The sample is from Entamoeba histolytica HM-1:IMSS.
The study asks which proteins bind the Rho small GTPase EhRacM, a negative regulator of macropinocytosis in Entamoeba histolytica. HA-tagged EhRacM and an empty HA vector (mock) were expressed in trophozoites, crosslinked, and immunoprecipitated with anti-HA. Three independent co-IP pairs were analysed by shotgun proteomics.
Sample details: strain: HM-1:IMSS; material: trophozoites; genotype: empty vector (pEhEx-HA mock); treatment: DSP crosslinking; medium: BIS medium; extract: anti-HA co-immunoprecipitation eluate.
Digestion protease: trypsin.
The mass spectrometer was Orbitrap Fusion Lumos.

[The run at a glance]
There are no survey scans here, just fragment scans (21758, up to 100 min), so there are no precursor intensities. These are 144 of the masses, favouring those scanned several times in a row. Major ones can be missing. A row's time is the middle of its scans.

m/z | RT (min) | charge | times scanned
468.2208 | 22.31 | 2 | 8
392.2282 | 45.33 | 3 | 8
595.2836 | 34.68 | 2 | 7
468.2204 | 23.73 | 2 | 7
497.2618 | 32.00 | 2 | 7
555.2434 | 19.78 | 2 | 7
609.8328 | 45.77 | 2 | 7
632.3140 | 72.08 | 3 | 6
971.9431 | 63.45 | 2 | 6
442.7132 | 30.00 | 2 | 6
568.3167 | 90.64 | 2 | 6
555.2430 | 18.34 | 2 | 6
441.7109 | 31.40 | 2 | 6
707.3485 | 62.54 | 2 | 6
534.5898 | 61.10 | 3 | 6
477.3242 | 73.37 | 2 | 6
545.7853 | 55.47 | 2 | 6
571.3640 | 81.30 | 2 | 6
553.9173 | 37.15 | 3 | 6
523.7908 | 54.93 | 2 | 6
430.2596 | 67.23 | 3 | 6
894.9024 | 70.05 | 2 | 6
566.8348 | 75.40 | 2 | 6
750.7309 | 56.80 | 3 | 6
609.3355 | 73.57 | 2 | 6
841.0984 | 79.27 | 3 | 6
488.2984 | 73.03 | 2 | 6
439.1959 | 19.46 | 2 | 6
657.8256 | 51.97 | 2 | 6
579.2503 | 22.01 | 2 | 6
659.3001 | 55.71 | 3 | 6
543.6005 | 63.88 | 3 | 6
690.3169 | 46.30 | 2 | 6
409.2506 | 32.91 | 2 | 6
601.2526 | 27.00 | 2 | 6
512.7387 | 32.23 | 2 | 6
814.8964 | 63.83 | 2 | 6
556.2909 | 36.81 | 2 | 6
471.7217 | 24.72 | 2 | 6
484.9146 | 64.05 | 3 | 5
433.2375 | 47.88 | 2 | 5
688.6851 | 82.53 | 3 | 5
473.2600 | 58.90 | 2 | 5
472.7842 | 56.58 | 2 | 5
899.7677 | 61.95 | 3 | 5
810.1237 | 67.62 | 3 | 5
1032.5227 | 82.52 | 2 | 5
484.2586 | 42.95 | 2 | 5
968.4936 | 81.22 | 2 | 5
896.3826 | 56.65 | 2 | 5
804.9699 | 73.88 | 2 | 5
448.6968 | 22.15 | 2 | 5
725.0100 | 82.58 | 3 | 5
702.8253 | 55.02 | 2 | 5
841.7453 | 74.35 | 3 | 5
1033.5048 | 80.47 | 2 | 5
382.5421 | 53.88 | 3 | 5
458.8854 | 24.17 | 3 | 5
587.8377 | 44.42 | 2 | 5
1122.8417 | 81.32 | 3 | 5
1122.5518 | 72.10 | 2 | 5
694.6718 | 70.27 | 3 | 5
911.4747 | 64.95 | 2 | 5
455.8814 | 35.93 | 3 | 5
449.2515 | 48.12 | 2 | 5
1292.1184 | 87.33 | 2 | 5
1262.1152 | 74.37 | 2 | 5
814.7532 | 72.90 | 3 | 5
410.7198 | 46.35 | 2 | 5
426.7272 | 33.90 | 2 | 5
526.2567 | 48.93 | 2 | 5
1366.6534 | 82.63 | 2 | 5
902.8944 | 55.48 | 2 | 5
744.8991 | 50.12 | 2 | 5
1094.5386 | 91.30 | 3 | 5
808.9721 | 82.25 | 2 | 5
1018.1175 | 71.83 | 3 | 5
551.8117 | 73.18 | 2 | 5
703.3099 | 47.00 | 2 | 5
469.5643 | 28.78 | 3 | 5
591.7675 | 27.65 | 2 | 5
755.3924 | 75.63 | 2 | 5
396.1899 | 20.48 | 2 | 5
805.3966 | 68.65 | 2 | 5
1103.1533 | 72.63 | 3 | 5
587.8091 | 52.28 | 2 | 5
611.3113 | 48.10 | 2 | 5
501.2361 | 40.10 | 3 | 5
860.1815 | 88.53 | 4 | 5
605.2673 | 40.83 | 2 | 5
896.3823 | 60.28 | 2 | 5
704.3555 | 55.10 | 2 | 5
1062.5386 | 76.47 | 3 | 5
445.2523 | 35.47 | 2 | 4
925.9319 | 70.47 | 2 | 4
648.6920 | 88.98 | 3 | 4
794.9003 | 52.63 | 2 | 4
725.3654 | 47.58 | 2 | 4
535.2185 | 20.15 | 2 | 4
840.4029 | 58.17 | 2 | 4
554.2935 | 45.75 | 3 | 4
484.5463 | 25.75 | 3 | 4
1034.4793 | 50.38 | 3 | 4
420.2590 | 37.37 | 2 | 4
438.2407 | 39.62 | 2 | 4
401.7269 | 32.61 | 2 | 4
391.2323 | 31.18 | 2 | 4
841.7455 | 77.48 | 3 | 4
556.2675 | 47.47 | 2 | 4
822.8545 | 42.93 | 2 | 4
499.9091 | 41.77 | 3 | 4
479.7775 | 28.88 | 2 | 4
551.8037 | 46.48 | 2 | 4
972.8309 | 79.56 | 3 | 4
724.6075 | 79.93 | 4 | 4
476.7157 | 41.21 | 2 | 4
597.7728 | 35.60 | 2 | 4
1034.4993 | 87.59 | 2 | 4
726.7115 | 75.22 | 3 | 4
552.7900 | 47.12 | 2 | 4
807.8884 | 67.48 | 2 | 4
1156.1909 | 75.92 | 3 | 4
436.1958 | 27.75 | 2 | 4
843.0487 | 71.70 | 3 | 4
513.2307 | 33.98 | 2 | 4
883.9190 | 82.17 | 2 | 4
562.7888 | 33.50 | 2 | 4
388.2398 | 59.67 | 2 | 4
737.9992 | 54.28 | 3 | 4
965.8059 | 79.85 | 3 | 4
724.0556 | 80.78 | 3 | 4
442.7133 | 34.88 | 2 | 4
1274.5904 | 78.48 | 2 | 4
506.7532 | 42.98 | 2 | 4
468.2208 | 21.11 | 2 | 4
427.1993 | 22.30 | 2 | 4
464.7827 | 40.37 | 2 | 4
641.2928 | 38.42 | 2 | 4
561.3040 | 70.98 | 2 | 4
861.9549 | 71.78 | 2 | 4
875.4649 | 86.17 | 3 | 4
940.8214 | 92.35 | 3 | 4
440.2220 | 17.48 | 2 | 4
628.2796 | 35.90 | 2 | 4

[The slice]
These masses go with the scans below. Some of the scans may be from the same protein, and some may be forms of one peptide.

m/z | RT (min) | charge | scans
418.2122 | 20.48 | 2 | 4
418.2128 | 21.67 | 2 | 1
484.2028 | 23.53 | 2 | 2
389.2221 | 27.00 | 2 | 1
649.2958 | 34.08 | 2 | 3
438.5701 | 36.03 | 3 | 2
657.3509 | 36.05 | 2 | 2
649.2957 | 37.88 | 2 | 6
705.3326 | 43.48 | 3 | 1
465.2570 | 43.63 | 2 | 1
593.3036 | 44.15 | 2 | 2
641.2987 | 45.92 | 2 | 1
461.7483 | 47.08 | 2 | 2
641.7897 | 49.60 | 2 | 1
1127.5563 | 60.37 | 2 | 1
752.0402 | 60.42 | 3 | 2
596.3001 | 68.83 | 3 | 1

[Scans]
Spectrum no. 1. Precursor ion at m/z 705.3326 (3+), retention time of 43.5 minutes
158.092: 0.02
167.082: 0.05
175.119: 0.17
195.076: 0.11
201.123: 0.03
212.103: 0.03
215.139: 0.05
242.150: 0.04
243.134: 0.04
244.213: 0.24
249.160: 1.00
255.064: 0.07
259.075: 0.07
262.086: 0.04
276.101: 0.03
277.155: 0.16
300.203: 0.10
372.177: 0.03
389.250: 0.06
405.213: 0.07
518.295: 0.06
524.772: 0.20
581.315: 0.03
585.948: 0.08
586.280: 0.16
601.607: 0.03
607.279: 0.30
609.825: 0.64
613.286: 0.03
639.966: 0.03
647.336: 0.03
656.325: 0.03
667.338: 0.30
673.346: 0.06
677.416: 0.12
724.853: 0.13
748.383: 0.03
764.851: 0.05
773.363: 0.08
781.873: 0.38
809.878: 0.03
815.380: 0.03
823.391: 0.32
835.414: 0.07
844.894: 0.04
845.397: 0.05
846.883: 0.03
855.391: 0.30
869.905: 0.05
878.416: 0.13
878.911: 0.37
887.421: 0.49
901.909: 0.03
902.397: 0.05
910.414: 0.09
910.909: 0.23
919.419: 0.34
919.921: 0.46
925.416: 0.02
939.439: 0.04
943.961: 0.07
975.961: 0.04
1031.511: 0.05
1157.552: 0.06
Rank 1: YIQM[+15.9949]NDDGIGRSTEETIR
Est. probability: 99%
Source protein: Putative peroxiredoxin (P19476)
Ions assigned:
158.092  y1-NH3
175.119  y1
215.139  int TI
242.150  int IQ
249.160  a2
262.086  int M[+15.9949]N
276.101  int QM[+15.9949]
277.155  b2
389.250  y3
405.213  b3
518.295  y4
524.772  y9 2+
581.315  y10 2+
609.825  y11 2+
613.286  y16 3+
647.336  y5
667.338  y12 2+
724.853  y13 2+
748.383  y6
773.363  y14-NH3 2+
781.873  y14 2+
823.391  y15-CH4SO 2+
835.414  y7
846.883  y15-NH3 2+
855.391  y15 2+
887.421  y16-CH4SO 2+
910.414  y16-H2O 2+
910.909  y16-NH3 2+
919.419  y16 2+
919.921  y16 2+ M+1
943.961  y17-CH4SO 2+
975.961  y17 2+
1031.511  y9-NH3

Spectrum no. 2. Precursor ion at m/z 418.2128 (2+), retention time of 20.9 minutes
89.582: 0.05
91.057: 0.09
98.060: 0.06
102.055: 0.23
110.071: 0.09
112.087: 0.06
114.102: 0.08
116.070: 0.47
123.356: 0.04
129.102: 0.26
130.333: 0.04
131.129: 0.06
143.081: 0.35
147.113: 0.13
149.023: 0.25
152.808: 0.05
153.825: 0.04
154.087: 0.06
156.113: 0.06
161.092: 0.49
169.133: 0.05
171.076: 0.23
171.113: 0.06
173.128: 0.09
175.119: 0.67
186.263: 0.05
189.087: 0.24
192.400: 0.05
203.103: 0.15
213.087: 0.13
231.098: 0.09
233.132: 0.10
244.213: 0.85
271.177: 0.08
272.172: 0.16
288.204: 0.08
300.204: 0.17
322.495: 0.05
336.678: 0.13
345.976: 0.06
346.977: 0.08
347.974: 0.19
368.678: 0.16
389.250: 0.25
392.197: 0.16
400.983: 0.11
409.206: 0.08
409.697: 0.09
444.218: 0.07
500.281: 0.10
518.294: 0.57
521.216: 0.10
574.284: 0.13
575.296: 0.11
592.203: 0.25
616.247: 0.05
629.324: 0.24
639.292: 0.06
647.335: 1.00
Compared with scan 1, the neutral mass is about 1278.56 Da lighter. The peaks in common include that scan's y1, y3, y4 and y5.
Rank 1: STEETIR
Est. probability: 99%
Source protein: Putative peroxiredoxin (P19476)
Ions assigned:
102.055  immonium E
112.087  immonium R-NH3
161.092  a2
171.076  b2-H2O
175.119  y1
189.087  b2
203.103  int TE-CO
213.087  int TE-H2O
231.098  int TE
271.177  y2-NH3
288.204  y2
389.250  y3
409.206  parent-H2O 2+
409.697  parent-NH3 2+
500.281  y4-H2O
518.294  y4
629.324  y5-H2O
647.335  y5

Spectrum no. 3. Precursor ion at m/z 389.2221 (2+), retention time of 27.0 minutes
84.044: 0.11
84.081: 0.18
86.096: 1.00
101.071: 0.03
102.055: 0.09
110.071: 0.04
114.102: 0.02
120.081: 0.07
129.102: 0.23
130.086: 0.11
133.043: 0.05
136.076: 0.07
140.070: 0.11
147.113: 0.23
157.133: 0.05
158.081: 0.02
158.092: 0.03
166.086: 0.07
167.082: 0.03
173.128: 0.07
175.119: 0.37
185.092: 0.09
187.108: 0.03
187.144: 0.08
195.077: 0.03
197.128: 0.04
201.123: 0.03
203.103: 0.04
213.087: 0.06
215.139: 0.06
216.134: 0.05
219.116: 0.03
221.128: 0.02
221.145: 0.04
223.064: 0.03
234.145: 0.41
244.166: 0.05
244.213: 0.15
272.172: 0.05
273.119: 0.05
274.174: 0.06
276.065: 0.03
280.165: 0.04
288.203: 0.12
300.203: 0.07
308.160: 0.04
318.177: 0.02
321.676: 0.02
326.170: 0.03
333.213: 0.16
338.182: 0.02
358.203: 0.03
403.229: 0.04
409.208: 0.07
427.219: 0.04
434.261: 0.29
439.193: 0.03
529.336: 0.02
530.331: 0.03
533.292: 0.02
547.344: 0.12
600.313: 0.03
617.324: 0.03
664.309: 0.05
Rank 1: ETLTVSK
Est. probability: 99%
Source protein: Uncharacterized protein (EHI_194240, C4LZT8)
Ions assigned:
84.044  immonium E-H2O
84.081  immonium K-NH3
86.096  immonium L/I
102.055  a1
129.102  y1-H2O
130.086  y1-NH3
147.113  y1
173.128  int TV-CO
187.108  int VS
187.144  int TL-CO
197.128  int TL-H2O
201.123  int TV
203.103  a2
213.087  b2-H2O
215.139  int TL
216.134  y2-H2O
234.145  y2
274.174  y5 2+
326.170  b3-H2O
333.213  y3
427.219  b4-H2O
434.261  y4
529.336  y5-H2O
547.344  y5

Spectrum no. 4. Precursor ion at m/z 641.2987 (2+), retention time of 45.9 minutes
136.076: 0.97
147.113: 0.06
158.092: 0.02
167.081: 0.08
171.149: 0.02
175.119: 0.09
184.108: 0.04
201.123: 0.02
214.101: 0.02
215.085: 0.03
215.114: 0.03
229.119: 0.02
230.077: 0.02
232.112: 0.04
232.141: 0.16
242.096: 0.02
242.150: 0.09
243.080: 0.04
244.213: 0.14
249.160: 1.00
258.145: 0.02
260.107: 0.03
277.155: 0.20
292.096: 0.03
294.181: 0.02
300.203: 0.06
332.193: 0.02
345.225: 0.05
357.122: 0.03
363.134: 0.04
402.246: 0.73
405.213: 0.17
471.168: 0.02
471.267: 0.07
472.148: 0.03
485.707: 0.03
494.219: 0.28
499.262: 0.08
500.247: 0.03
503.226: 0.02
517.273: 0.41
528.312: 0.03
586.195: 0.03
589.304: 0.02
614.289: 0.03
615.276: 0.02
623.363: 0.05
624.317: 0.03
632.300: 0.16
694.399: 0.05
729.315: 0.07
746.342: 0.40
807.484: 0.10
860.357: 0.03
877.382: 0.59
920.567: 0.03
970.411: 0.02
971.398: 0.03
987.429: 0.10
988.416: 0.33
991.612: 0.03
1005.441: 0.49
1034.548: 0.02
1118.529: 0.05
Compared with scan 1, the neutral mass is about 832.39 Da lighter. The peaks in common include that scan's b2, b3 and y1. Moved by the same mass, divided by the ion's charge: scan 1's y16 2+ to 503.226 (y9 2+ here).
Rank 1: YIQMNDDGIGR
Est. probability: 99%
Source protein: Putative peroxiredoxin (P19476)
Ions assigned:
136.076  immonium Y
158.092  y1-NH3
175.119  y1
215.114  y2-NH3
230.077  int ND
232.112  int QM-CO
232.141  y2
242.150  int IQ
249.160  a2
260.107  int QM
277.155  b2
345.225  y3
402.246  y4
405.213  b3
494.219  y9-H2O 2+
499.262  y5-H2O
500.247  y5-NH3
503.226  y9 2+
517.273  y5
614.289  y6-H2O
615.276  y6-NH3
632.300  y6
729.315  y7-NH3
746.342  y7
860.357  y8-NH3
877.382  y8
987.429  y9-H2O
988.416  y9-NH3
1005.441  y9
1118.529  y10

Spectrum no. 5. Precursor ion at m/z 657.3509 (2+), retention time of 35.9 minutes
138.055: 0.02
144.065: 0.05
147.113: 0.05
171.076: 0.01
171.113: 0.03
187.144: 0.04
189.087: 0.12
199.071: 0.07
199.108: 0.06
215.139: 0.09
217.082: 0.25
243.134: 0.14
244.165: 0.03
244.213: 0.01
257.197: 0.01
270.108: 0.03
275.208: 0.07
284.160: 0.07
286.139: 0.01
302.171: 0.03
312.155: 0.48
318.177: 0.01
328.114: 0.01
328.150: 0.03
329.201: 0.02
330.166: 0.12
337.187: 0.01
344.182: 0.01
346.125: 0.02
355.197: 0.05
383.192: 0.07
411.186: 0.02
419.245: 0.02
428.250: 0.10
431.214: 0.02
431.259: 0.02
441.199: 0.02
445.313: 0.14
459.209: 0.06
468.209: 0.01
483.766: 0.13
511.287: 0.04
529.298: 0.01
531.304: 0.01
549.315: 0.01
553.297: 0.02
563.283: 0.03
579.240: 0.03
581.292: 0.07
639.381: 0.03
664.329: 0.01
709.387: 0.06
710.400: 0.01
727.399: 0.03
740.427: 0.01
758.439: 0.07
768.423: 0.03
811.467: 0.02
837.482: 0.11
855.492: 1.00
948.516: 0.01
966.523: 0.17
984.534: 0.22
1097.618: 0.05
Rank 1: DTIEPTPDGIKK
Est. probability: 99%
Source protein: Putative peroxiredoxin (P19476)
Ions assigned:
147.113  y1
171.113  int GI
187.144  int TI-CO
189.087  a2
199.071  b2-H2O
199.108  int PT
215.139  int TI
217.082  b2
243.134  int IE
257.197  y2-H2O
270.108  int PDG
275.208  y2
286.139  int DGI
302.171  a3
312.155  b3-H2O
328.150  int EPT
329.201  y6 2+
330.166  b3
344.182  int TIE
383.192  int PDGI
411.186  int PTPD
419.245  y8-H2O 2+
428.250  y8 2+
431.214  a4
441.199  b4-H2O
445.313  y4
459.209  b4
468.209  int PTPDG
483.766  y9-H2O 2+
511.287  int PDGIK
549.315  y10 2+
581.292  int PTPDGI
639.381  y6-H2O
740.427  y7-H2O
758.439  y7
837.482  y8-H2O
855.492  y8
966.523  y9-H2O
984.534  y9
1097.618  y10

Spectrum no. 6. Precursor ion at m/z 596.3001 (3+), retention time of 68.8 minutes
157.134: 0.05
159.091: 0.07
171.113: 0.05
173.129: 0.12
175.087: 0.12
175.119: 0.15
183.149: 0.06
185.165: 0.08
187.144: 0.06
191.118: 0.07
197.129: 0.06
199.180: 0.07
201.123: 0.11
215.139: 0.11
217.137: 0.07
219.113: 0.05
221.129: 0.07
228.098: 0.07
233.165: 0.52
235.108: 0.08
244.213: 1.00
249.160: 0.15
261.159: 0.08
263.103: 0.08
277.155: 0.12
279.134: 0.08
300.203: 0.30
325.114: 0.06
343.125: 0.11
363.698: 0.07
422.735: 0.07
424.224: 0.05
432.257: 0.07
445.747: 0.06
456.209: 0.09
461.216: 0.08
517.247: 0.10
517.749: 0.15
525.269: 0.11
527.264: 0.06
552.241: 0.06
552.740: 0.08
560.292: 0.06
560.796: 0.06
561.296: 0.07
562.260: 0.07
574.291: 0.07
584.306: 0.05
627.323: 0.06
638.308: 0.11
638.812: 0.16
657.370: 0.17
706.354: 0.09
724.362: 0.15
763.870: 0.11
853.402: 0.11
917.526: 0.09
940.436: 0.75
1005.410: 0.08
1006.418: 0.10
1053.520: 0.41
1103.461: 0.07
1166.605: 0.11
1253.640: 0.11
Rank 1: LFDGTSLISEYEKER
Est. probability: 99%
Source protein: Thioredoxin, putative (EHI_105860, C4M9H2)
Ions assigned:
175.119  y1
233.165  a2
261.159  b2
432.257  y3
527.264  y8 2+
561.296  y4
627.323  y10 2+
706.354  y12 2+
724.362  y5
763.870  y13 2+
853.402  y6
940.436  y7
1053.520  y8
1166.605  y9
1253.640  y10

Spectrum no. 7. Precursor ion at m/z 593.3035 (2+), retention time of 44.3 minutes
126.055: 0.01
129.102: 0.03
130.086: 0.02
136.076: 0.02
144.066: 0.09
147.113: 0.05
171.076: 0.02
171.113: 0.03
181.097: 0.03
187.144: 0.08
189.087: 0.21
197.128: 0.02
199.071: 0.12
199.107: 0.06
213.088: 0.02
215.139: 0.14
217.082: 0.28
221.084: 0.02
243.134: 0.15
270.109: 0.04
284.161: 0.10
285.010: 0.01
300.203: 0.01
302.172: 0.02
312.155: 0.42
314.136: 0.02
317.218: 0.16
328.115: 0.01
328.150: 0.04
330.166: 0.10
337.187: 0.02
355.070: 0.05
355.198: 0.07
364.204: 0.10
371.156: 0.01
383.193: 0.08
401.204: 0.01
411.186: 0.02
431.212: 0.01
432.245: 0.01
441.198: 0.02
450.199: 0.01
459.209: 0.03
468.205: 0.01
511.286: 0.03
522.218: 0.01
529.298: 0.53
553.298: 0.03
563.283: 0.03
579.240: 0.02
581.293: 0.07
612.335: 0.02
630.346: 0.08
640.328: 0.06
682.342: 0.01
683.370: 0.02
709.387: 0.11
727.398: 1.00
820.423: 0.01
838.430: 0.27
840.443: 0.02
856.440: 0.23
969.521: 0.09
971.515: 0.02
Against scan 5, this peptide measures about 128.09 Da lighter. The peaks in common include scan 5's b2, b3, b4 and y1. Moved by the same mass, divided by the ion's charge: that scan's y4 to 317.218 (y3 here), y7 to 630.346 (y6 here), y8 to 727.398 (y7 here), y8 2+ to 364.204 (y7 2+ here), y9 to 856.440 (y8 here).
Rank 1: DTIEPTPDGIK
Est. probability: 99%
Source protein: Putative peroxiredoxin (P19476)
Ions assigned:
129.102  y1-H2O
130.086  y1-NH3
147.113  y1
171.113  int GI
181.097  int PT-H2O
187.144  int TI-CO
189.087  a2
197.128  int TI-H2O
199.071  b2-H2O
199.107  int PT
213.088  int PD
215.139  int TI
217.082  b2
243.134  int IE
270.109  int PDG
302.172  a3
312.155  b3-H2O
314.136  int TPD
317.218  y3
328.150  int EPT
330.166  b3
355.198  y7-H2O 2+
364.204  y7 2+
371.156  int TPDG
383.193  int PDGI
411.186  int PTPD
431.212  a4
432.245  y4
441.198  b4-H2O
459.209  b4
468.205  int PTPDG
511.286  y5-H2O
529.298  y5
581.293  int PTPDGI
612.335  y6-H2O
630.346  y6
709.387  y7-H2O
727.398  y7
838.430  y8-H2O
856.440  y8
969.521  y9

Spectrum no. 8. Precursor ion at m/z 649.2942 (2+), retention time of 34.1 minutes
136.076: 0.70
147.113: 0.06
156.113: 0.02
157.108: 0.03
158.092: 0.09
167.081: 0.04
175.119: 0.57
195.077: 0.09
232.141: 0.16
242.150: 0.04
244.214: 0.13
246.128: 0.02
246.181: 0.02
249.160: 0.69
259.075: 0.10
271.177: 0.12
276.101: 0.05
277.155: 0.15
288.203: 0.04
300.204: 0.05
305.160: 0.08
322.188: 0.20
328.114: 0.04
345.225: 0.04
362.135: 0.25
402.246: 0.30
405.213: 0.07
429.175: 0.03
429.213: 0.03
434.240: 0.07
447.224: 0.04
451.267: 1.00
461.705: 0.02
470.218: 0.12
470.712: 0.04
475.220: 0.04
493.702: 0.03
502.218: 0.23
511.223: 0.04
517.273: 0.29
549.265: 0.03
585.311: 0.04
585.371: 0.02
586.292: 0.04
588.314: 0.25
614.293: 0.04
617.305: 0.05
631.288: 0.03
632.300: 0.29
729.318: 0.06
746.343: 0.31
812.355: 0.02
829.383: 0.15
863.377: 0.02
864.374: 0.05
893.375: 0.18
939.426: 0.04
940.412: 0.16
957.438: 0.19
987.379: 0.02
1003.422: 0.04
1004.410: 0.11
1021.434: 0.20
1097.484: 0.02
Against scan 4, this peptide measures about 15.99 Da heavier. The peaks in common include that scan's b3, y1, y2, y3, y4, y5, y6 and y7. Moved by the same mass, divided by the ion's charge: that scan's y8 to 893.375, y9 to 1021.434, y9 2+ to 511.223.
Rank 1: YIQM[+15.9949]NDDGIGR
Est. probability: 99%
Source protein: Putative peroxiredoxin (P19476)
Ions assigned:
136.076  immonium Y
157.108  y1-H2O
158.092  y1-NH3
175.119  y1
232.141  y2
242.150  int IQ
249.160  a2
276.101  int QM[+15.9949]
277.155  b2
345.225  y3
402.246  y4
405.213  b3
502.218  y9-H2O 2+
511.223  y9 2+
517.273  y5
614.293  y6-H2O
632.300  y6
729.318  y7-NH3
746.343  y7
829.383  y8-CH4SO
893.375  y8
957.438  y9-CH4SO
1003.422  y9-H2O
1004.410  y9-NH3
1021.434  y9

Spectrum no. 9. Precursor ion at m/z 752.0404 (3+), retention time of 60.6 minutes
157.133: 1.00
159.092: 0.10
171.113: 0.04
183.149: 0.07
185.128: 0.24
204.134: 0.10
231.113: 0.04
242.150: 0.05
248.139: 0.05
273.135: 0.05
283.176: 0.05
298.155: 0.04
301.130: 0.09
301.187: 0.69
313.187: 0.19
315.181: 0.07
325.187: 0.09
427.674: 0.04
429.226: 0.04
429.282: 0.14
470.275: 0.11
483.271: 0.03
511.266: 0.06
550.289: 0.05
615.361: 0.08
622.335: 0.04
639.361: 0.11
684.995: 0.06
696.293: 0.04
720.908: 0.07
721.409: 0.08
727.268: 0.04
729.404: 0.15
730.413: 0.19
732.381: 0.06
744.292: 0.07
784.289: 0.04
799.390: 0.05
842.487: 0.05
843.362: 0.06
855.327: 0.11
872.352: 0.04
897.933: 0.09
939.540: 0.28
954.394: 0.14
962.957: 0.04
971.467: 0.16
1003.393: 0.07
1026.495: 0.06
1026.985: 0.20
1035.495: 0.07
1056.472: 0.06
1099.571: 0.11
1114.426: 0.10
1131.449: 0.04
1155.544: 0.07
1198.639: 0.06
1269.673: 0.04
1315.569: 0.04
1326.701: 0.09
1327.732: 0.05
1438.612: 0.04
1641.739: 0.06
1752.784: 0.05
Rank 1: AIQFSDEHGAVC[+57.0215]PLNWKPGK
Est. probability: 99%
Source protein: Putative peroxiredoxin (P19476)
Ions assigned:
157.133  a2
159.092  immonium W
171.113  int AV
185.128  b2
204.134  y2
242.150  int IQ
273.135  int NW-CO
283.176  y3-H2O
301.130  int NW
301.187  y3
313.187  b3
315.181  int WK
325.187  int PLN
429.226  int NWK
429.282  y4
470.275  y8 2+
511.266  int PLNW
550.289  y9 2+
615.361  y5
639.361  int PLNWK
729.404  y6
732.381  y13 2+
842.487  y7
897.933  y16 2+
939.540  y8
962.957  y17-NH3 2+
971.467  y17 2+
1026.495  y18-H2O 2+
1026.985  y18-NH3 2+
1035.495  y18 2+
1056.472  b10
1099.571  y9
1155.544  b11
1198.639  y10
1269.673  y11
1315.569  b12
1326.701  y12

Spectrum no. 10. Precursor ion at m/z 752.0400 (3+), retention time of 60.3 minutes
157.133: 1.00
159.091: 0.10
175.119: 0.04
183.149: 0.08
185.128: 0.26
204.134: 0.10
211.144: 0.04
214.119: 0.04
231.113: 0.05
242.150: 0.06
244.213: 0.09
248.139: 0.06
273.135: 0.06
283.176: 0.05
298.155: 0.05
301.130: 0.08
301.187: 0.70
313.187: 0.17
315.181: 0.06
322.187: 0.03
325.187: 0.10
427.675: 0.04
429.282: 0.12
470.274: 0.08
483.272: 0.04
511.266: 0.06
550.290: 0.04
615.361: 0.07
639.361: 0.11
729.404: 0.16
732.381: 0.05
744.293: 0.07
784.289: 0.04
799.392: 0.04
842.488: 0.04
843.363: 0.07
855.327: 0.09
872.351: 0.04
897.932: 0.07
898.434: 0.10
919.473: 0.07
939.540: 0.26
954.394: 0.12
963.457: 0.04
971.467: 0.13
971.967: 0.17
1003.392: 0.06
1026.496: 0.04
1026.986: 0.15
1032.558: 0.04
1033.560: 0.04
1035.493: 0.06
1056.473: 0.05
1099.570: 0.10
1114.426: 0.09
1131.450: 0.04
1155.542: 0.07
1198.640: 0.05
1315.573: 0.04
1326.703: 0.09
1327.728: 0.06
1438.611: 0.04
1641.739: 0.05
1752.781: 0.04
The same precursor as scan 9 and at about the same time. The peaks in common include scan 9's y9, y9 2+, y10, y12, y13 2+, y16 2+, y17 2+ and y18 2+.
Rank 1: AIQFSDEHGAVC[+57.0215]PLNWKPGK
Est. probability: 99%
Source protein: Putative peroxiredoxin (P19476)
Ions assigned:
157.133  a2
159.091  immonium W
183.149  int PL-CO
185.128  b2
204.134  y2
211.144  int PL
242.150  int IQ
273.135  int NW-CO
283.176  y3-H2O
301.130  int NW
301.187  y3
313.187  b3
315.181  int WK
325.187  int PLN
429.282  y4
470.274  y8 2+
511.266  int PLNW
550.290  y9 2+
615.361  y5
639.361  int PLNWK
729.404  y6
732.381  y13 2+
842.488  y7
897.932  y16 2+
898.434  y16 2+ M+1
939.540  y8
971.467  y17 2+
971.967  y17 2+ M+1
1026.496  y18-H2O 2+
1026.986  y18-NH3 2+
1035.493  y18 2+
1056.473  b10
1099.570  y9
1155.542  b11
1198.640  y10
1315.573  b12
1326.703  y12

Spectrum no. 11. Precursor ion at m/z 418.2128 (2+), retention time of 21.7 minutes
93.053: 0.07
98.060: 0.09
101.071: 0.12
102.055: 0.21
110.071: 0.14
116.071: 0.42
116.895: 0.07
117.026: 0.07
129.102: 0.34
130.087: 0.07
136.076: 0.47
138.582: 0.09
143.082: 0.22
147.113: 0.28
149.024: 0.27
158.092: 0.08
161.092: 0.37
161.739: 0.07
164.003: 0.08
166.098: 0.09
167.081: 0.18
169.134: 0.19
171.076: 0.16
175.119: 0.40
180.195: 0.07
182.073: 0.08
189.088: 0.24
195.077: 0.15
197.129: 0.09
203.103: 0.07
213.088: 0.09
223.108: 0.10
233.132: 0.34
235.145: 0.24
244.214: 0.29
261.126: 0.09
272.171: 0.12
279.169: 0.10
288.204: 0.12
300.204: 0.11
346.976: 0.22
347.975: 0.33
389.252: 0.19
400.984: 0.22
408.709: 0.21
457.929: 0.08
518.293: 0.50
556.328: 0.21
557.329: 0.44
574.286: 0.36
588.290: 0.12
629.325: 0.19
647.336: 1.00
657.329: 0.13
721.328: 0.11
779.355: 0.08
Same precursor as scan 2. Recurring here: scan 2's b2, y1, y2, y3, y4 and y5.
Rank 1: STEETIR
Est. probability: 99%
Source protein: Putative peroxiredoxin (P19476)
Ions assigned:
102.055  immonium E
158.092  y1-NH3
161.092  a2
171.076  b2-H2O
175.119  y1
189.088  b2
288.204  y2
389.252  y3
518.293  y4
629.325  y5-H2O
647.336  y5

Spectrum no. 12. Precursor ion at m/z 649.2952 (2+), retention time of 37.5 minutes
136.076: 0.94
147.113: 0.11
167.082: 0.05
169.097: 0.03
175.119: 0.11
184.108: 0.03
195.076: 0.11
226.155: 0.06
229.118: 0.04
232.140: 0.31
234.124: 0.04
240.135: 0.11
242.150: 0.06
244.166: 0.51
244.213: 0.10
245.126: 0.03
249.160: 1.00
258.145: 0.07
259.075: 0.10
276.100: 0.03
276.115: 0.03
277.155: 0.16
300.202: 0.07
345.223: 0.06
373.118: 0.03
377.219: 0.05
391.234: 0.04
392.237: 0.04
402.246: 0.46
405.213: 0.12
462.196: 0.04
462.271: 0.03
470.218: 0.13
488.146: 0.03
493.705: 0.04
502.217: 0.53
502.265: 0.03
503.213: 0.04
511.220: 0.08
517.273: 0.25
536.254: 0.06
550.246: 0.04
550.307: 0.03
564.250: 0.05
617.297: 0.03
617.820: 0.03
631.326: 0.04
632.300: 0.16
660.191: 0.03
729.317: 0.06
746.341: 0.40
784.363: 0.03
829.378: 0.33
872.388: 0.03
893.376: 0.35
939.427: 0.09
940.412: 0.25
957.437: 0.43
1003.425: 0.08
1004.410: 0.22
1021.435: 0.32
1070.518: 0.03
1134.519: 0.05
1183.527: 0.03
Same precursor as scan 8, but 3 min later. Shared peaks include that scan's y3, y4, y5, y6, y7, y8, y9 and y9 2+.
Rank 1: YIQM[+15.9949]NDDGIGR
Est. probability: 99%
Source protein: Putative peroxiredoxin (P19476)
Ions assigned:
136.076  immonium Y
175.119  y1
232.140  y2
242.150  int IQ
249.160  a2
276.100  int QM[+15.9949]
277.155  b2
345.223  y3
377.219  a3
402.246  y4
405.213  b3
502.217  y9-H2O 2+
511.220  y9 2+
517.273  y5
617.297  parent-CH4SO 2+
632.300  y6
729.317  y7-NH3
746.341  y7
829.378  y8-CH4SO
893.376  y8
957.437  y9-CH4SO
1003.425  y9-H2O
1004.410  y9-NH3
1021.435  y9
1070.518  y10-CH4SO
1134.519  y10

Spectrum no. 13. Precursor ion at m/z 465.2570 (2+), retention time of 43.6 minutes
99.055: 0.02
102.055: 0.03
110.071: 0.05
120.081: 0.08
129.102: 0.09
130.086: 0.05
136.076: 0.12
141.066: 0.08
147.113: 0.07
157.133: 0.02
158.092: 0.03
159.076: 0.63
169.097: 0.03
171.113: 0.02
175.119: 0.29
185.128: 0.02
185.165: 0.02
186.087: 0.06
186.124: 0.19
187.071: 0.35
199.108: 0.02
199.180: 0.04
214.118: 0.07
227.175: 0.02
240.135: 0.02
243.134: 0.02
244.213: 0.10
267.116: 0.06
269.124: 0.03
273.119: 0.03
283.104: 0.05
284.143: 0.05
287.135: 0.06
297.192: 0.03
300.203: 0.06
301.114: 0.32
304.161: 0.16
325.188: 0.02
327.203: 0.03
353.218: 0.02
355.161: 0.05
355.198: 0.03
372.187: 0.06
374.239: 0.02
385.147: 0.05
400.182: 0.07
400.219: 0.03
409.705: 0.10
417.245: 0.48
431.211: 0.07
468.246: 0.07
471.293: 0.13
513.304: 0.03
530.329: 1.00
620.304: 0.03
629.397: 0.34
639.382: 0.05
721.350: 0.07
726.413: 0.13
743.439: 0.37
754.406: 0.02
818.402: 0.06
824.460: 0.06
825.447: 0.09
Rank 1: DANVLIER
Est. probability: 99%
Source protein: Uncharacterized protein (EHI_194240, C4LZT8)
Ions assigned:
102.055  immonium E
158.092  y1-NH3
159.076  a2
175.119  y1
186.087  int AN
186.124  int NV-CO
187.071  b2
199.180  int LI-CO
214.118  int NV
227.175  int LI
243.134  int IE
273.119  a3
283.104  b3-H2O
287.135  y2-NH3
301.114  b3
304.161  y2
327.203  int NVL
372.187  a4
400.182  b4
400.219  y3-NH3
417.245  y3
513.304  y4-NH3
530.329  y4
629.397  y5
726.413  y6-NH3
743.439  y6

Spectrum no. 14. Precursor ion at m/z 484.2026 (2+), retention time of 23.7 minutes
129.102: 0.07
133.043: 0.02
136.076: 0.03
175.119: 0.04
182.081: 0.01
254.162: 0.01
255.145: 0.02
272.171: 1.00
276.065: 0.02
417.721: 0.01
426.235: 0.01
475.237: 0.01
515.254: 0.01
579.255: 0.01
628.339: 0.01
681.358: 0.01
Rank 1: C[+57.0215]DLEQM[+15.9949]R
Est. probability: 90%
Source protein: Rab family GTPase (EHI_056100, A0A8U0WNX4)
Ions assigned:
133.043  a1
175.119  y1
276.065  b2
515.254  y4-CH4SO
579.255  y4
628.339  y5-CH4SO

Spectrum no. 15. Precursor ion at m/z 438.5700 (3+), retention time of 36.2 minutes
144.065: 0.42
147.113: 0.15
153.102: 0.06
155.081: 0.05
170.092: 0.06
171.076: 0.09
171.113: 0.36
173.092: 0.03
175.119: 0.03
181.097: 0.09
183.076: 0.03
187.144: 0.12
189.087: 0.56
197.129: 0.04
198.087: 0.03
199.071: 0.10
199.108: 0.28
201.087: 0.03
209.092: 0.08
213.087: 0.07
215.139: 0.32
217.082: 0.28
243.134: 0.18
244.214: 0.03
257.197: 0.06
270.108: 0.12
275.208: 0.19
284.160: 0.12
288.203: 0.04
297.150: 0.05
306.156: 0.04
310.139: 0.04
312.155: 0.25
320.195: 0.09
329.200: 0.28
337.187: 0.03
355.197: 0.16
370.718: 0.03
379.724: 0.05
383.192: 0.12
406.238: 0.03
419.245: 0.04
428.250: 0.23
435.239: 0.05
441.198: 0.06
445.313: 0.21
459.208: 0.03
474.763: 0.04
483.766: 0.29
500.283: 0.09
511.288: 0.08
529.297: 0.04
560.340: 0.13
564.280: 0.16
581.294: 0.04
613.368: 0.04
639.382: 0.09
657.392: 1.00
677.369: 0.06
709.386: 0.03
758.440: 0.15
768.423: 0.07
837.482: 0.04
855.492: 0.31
Same neutral mass as scan 5, in a different charge state and at about the same time. Shared peaks include that scan's b4, y1, y2, y4, y6 2+, y7, y8 and y8 2+.
Rank 1: DTIEPTPDGIKK
Est. probability: 99%
Source protein: Putative peroxiredoxin (P19476)
Ions assigned:
147.113  y1
171.113  int GI
181.097  int PT-H2O
187.144  int TI-CO
189.087  a2
197.129  int TI-H2O
199.071  b2-H2O
199.108  int PT
213.087  int PD
215.139  int TI
217.082  b2
243.134  int IE
257.197  y2-H2O
270.108  int PDG
275.208  y2
312.155  b3-H2O
320.195  y6-H2O 2+
329.200  y6 2+
370.718  y7-H2O 2+
379.724  y7 2+
383.192  int PDGI
419.245  y8-H2O 2+
428.250  y8 2+
441.198  b4-H2O
445.313  y4
459.208  b4
483.766  y9-H2O 2+
511.288  int PDGIK
560.340  y5
581.294  int PTPDGI
639.382  y6-H2O
657.392  y6
758.440  y7
837.482  y8-H2O
855.492  y8

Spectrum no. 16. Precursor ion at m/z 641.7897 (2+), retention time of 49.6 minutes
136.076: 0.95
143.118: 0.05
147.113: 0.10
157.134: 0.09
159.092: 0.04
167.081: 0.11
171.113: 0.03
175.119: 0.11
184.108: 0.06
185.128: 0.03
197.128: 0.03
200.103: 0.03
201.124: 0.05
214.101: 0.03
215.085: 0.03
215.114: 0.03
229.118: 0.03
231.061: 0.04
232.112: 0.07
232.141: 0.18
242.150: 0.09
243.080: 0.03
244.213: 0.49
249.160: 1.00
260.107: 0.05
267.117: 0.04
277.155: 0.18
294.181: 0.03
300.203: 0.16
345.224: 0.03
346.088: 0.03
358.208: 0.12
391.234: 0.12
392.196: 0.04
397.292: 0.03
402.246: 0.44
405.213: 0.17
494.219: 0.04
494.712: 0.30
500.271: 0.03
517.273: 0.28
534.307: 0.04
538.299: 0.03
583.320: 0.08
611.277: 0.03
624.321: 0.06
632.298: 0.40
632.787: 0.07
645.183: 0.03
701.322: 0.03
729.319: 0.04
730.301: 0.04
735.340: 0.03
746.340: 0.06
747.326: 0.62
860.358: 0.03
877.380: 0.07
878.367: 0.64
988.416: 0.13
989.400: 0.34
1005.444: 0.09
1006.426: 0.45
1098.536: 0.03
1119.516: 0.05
Compared with scan 4, this peptide measures about 0.98 Da heavier. The peaks in common include scan 4's b2, b3, y1, y2, y3, y4, y5 and y6. Moved by the same mass: that scan's y7 to 747.326, y8 to 878.367, y9 to 1006.426, y10 to 1119.516.
Rank 1: YIQMN[+0.9840]DDGIGR
Est. probability: 99%
Source protein: Putative peroxiredoxin (P19476)
Ions assigned:
136.076  immonium Y
143.118  int GI-CO
171.113  int GI
175.119  y1
215.114  y2-NH3
231.061  int N[+0.9840]D
232.112  int QM-CO
232.141  y2
242.150  int IQ
249.160  a2
260.107  int QM
277.155  b2
345.224  y3
346.088  int N[+0.9840]DD
402.246  y4
405.213  b3
494.712  y9-H2O 2+
517.273  y5
632.298  y6
632.787  parent-H2O 2+
729.319  y7-H2O
730.301  y7-NH3
747.326  y7
860.358  y8-H2O
878.367  y8
988.416  y9-H2O
989.400  y9-NH3
1006.426  y9
1119.516  y10

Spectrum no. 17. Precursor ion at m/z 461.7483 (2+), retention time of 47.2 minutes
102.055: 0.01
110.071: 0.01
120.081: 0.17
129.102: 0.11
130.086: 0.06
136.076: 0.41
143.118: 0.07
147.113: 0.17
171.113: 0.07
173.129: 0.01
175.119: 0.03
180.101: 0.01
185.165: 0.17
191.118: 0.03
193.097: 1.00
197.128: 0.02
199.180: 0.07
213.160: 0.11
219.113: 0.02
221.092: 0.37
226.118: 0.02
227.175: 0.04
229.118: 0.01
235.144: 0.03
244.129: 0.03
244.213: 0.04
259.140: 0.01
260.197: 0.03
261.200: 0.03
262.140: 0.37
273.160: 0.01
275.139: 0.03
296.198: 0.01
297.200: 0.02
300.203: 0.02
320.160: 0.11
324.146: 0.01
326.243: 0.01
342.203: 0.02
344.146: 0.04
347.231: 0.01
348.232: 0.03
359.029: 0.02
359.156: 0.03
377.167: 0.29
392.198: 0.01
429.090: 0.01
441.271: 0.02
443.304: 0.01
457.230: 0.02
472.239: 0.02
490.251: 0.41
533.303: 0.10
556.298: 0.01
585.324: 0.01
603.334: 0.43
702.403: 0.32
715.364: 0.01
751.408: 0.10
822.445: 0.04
Rank 1: GYVIIDDK
Est. probability: 99%
Source protein: Putative peroxiredoxin (P19476)
Ions assigned:
129.102  y1-H2O
130.086  y1-NH3
136.076  immonium Y
147.113  y1
185.165  int VI-CO
193.097  a2
199.180  int II-CO
213.160  int VI
221.092  b2
227.175  int II
229.118  int ID
244.129  y2-H2O
262.140  y2
320.160  b3
326.243  int VII
342.203  int IID
344.146  int IDD
359.156  y3-H2O
377.167  y3
441.271  int VIID
457.230  int IIDD
472.239  y4-H2O
490.251  y4
585.324  y5-H2O
603.334  y5
702.403  y6

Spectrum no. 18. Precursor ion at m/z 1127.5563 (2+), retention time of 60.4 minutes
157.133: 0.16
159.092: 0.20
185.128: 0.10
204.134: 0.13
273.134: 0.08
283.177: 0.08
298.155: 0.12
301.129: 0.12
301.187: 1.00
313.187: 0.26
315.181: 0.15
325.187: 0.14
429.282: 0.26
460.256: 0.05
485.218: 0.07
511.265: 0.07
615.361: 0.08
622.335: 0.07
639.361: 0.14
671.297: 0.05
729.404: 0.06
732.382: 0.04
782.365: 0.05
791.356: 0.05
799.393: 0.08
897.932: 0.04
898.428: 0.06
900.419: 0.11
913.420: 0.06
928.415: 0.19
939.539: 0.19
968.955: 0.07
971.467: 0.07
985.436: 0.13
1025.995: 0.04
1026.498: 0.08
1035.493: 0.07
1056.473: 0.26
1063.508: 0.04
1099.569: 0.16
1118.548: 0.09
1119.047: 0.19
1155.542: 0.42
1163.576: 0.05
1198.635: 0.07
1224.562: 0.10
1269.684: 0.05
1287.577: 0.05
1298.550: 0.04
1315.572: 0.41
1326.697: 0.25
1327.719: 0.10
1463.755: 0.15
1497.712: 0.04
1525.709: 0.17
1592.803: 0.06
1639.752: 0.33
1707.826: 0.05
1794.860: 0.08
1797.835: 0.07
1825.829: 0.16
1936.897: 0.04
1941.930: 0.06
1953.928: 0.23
The same neutral mass as scan 10, at another charge and at about the same time. Recurring here: scan 10's y8, y9, y10, y12, y13 2+, y16 2+, y17 2+ and y18 2+.
Rank 1: AIQFSDEHGAVC[+57.0215]PLNWKPGK
Est. probability: 99%
Source protein: Putative peroxiredoxin (P19476)
Ions assigned:
157.133  a2
159.092  immonium W
185.128  b2
204.134  y2
273.134  int NW-CO
283.177  y3-H2O
301.129  int NW
301.187  y3
313.187  b3
315.181  int WK
325.187  int PLN
429.282  y4
460.256  b4
485.218  int C[+57.0215]PLN
511.265  int PLNW
615.361  y5
639.361  int PLNWK
729.404  y6
732.382  y13 2+
791.356  b7
897.932  y16 2+
898.428  y16 2+ M+1
900.419  a8
913.420  b16 2+
928.415  b8
939.539  y8
968.955  b17-NH3 2+
971.467  y17 2+
985.436  b9
1025.995  b18 2+
1026.498  y18-H2O 2+
1035.493  y18 2+
1056.473  b10
1099.569  y9
1118.548  parent-H2O 2+
1119.047  parent-NH3 2+
1155.542  b11
1198.635  y10
1269.684  y11
1287.577  a12
1298.550  b12-NH3
1315.572  b12
1326.697  y12
1463.755  y13
1497.712  a14
1525.709  b14
1592.803  y14
1639.752  b15
1707.826  y15
1794.860  y16
1797.835  a16
1825.829  b16
1936.897  b17-NH3
1941.930  y17
1953.928  b17

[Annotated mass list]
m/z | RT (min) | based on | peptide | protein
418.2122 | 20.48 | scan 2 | STEETIR | Putative peroxiredoxin (P19476)
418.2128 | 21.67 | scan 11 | STEETIR | Putative peroxiredoxin (P19476)
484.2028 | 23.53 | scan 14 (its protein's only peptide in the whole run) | C[+57.0215]DLEQM[+15.9949]R | Rab family GTPase (A0A8U0WNX4) (rests on one peptide)
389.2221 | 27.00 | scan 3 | ETLTVSK | Uncharacterized protein (C4LZT8)
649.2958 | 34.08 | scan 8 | YIQM[+15.9949]NDDGIGR | Putative peroxiredoxin (P19476)
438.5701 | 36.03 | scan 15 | DTIEPTPDGIKK | Putative peroxiredoxin (P19476)
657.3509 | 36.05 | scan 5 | DTIEPTPDGIKK | Putative peroxiredoxin (P19476)
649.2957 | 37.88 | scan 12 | YIQM[+15.9949]NDDGIGR | Putative peroxiredoxin (P19476)
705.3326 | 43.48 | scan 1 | YIQM[+15.9949]NDDGIGRSTEETIR | Putative peroxiredoxin (P19476)
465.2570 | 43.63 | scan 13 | DANVLIER | Uncharacterized protein (C4LZT8)
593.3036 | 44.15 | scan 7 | DTIEPTPDGIK | Putative peroxiredoxin (P19476)
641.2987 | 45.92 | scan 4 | YIQMNDDGIGR | Putative peroxiredoxin (P19476)
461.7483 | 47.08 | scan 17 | GYVIIDDK | Putative peroxiredoxin (P19476)
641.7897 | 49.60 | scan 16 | YIQMN[+0.9840]DDGIGR | Putative peroxiredoxin (P19476)
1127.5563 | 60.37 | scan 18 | AIQFSDEHGAVC[+57.0215]PLNWKPGK | Putative peroxiredoxin (P19476)
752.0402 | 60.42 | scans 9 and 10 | AIQFSDEHGAVC[+57.0215]PLNWKPGK | Putative peroxiredoxin (P19476)
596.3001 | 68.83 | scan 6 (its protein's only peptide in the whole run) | LFDGTSLISEYEKER | Thioredoxin, putative (C4M9H2) (rests on one peptide)

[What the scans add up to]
- Scans 1, 2, 4, 5, 7, 8, 9, 10, 11, 12, 15, 16, 17 and 18: 7 peptides of Putative peroxiredoxin (P19476). These scans cover residues 164-171, 176-193 and 197-228 of its 233 residues.
- Scans 3 and 13: 2 peptides of Uncharacterized protein (EHI_194240, C4LZT8). These scans cover residues 33-40 and 155-161 of its 161 residues.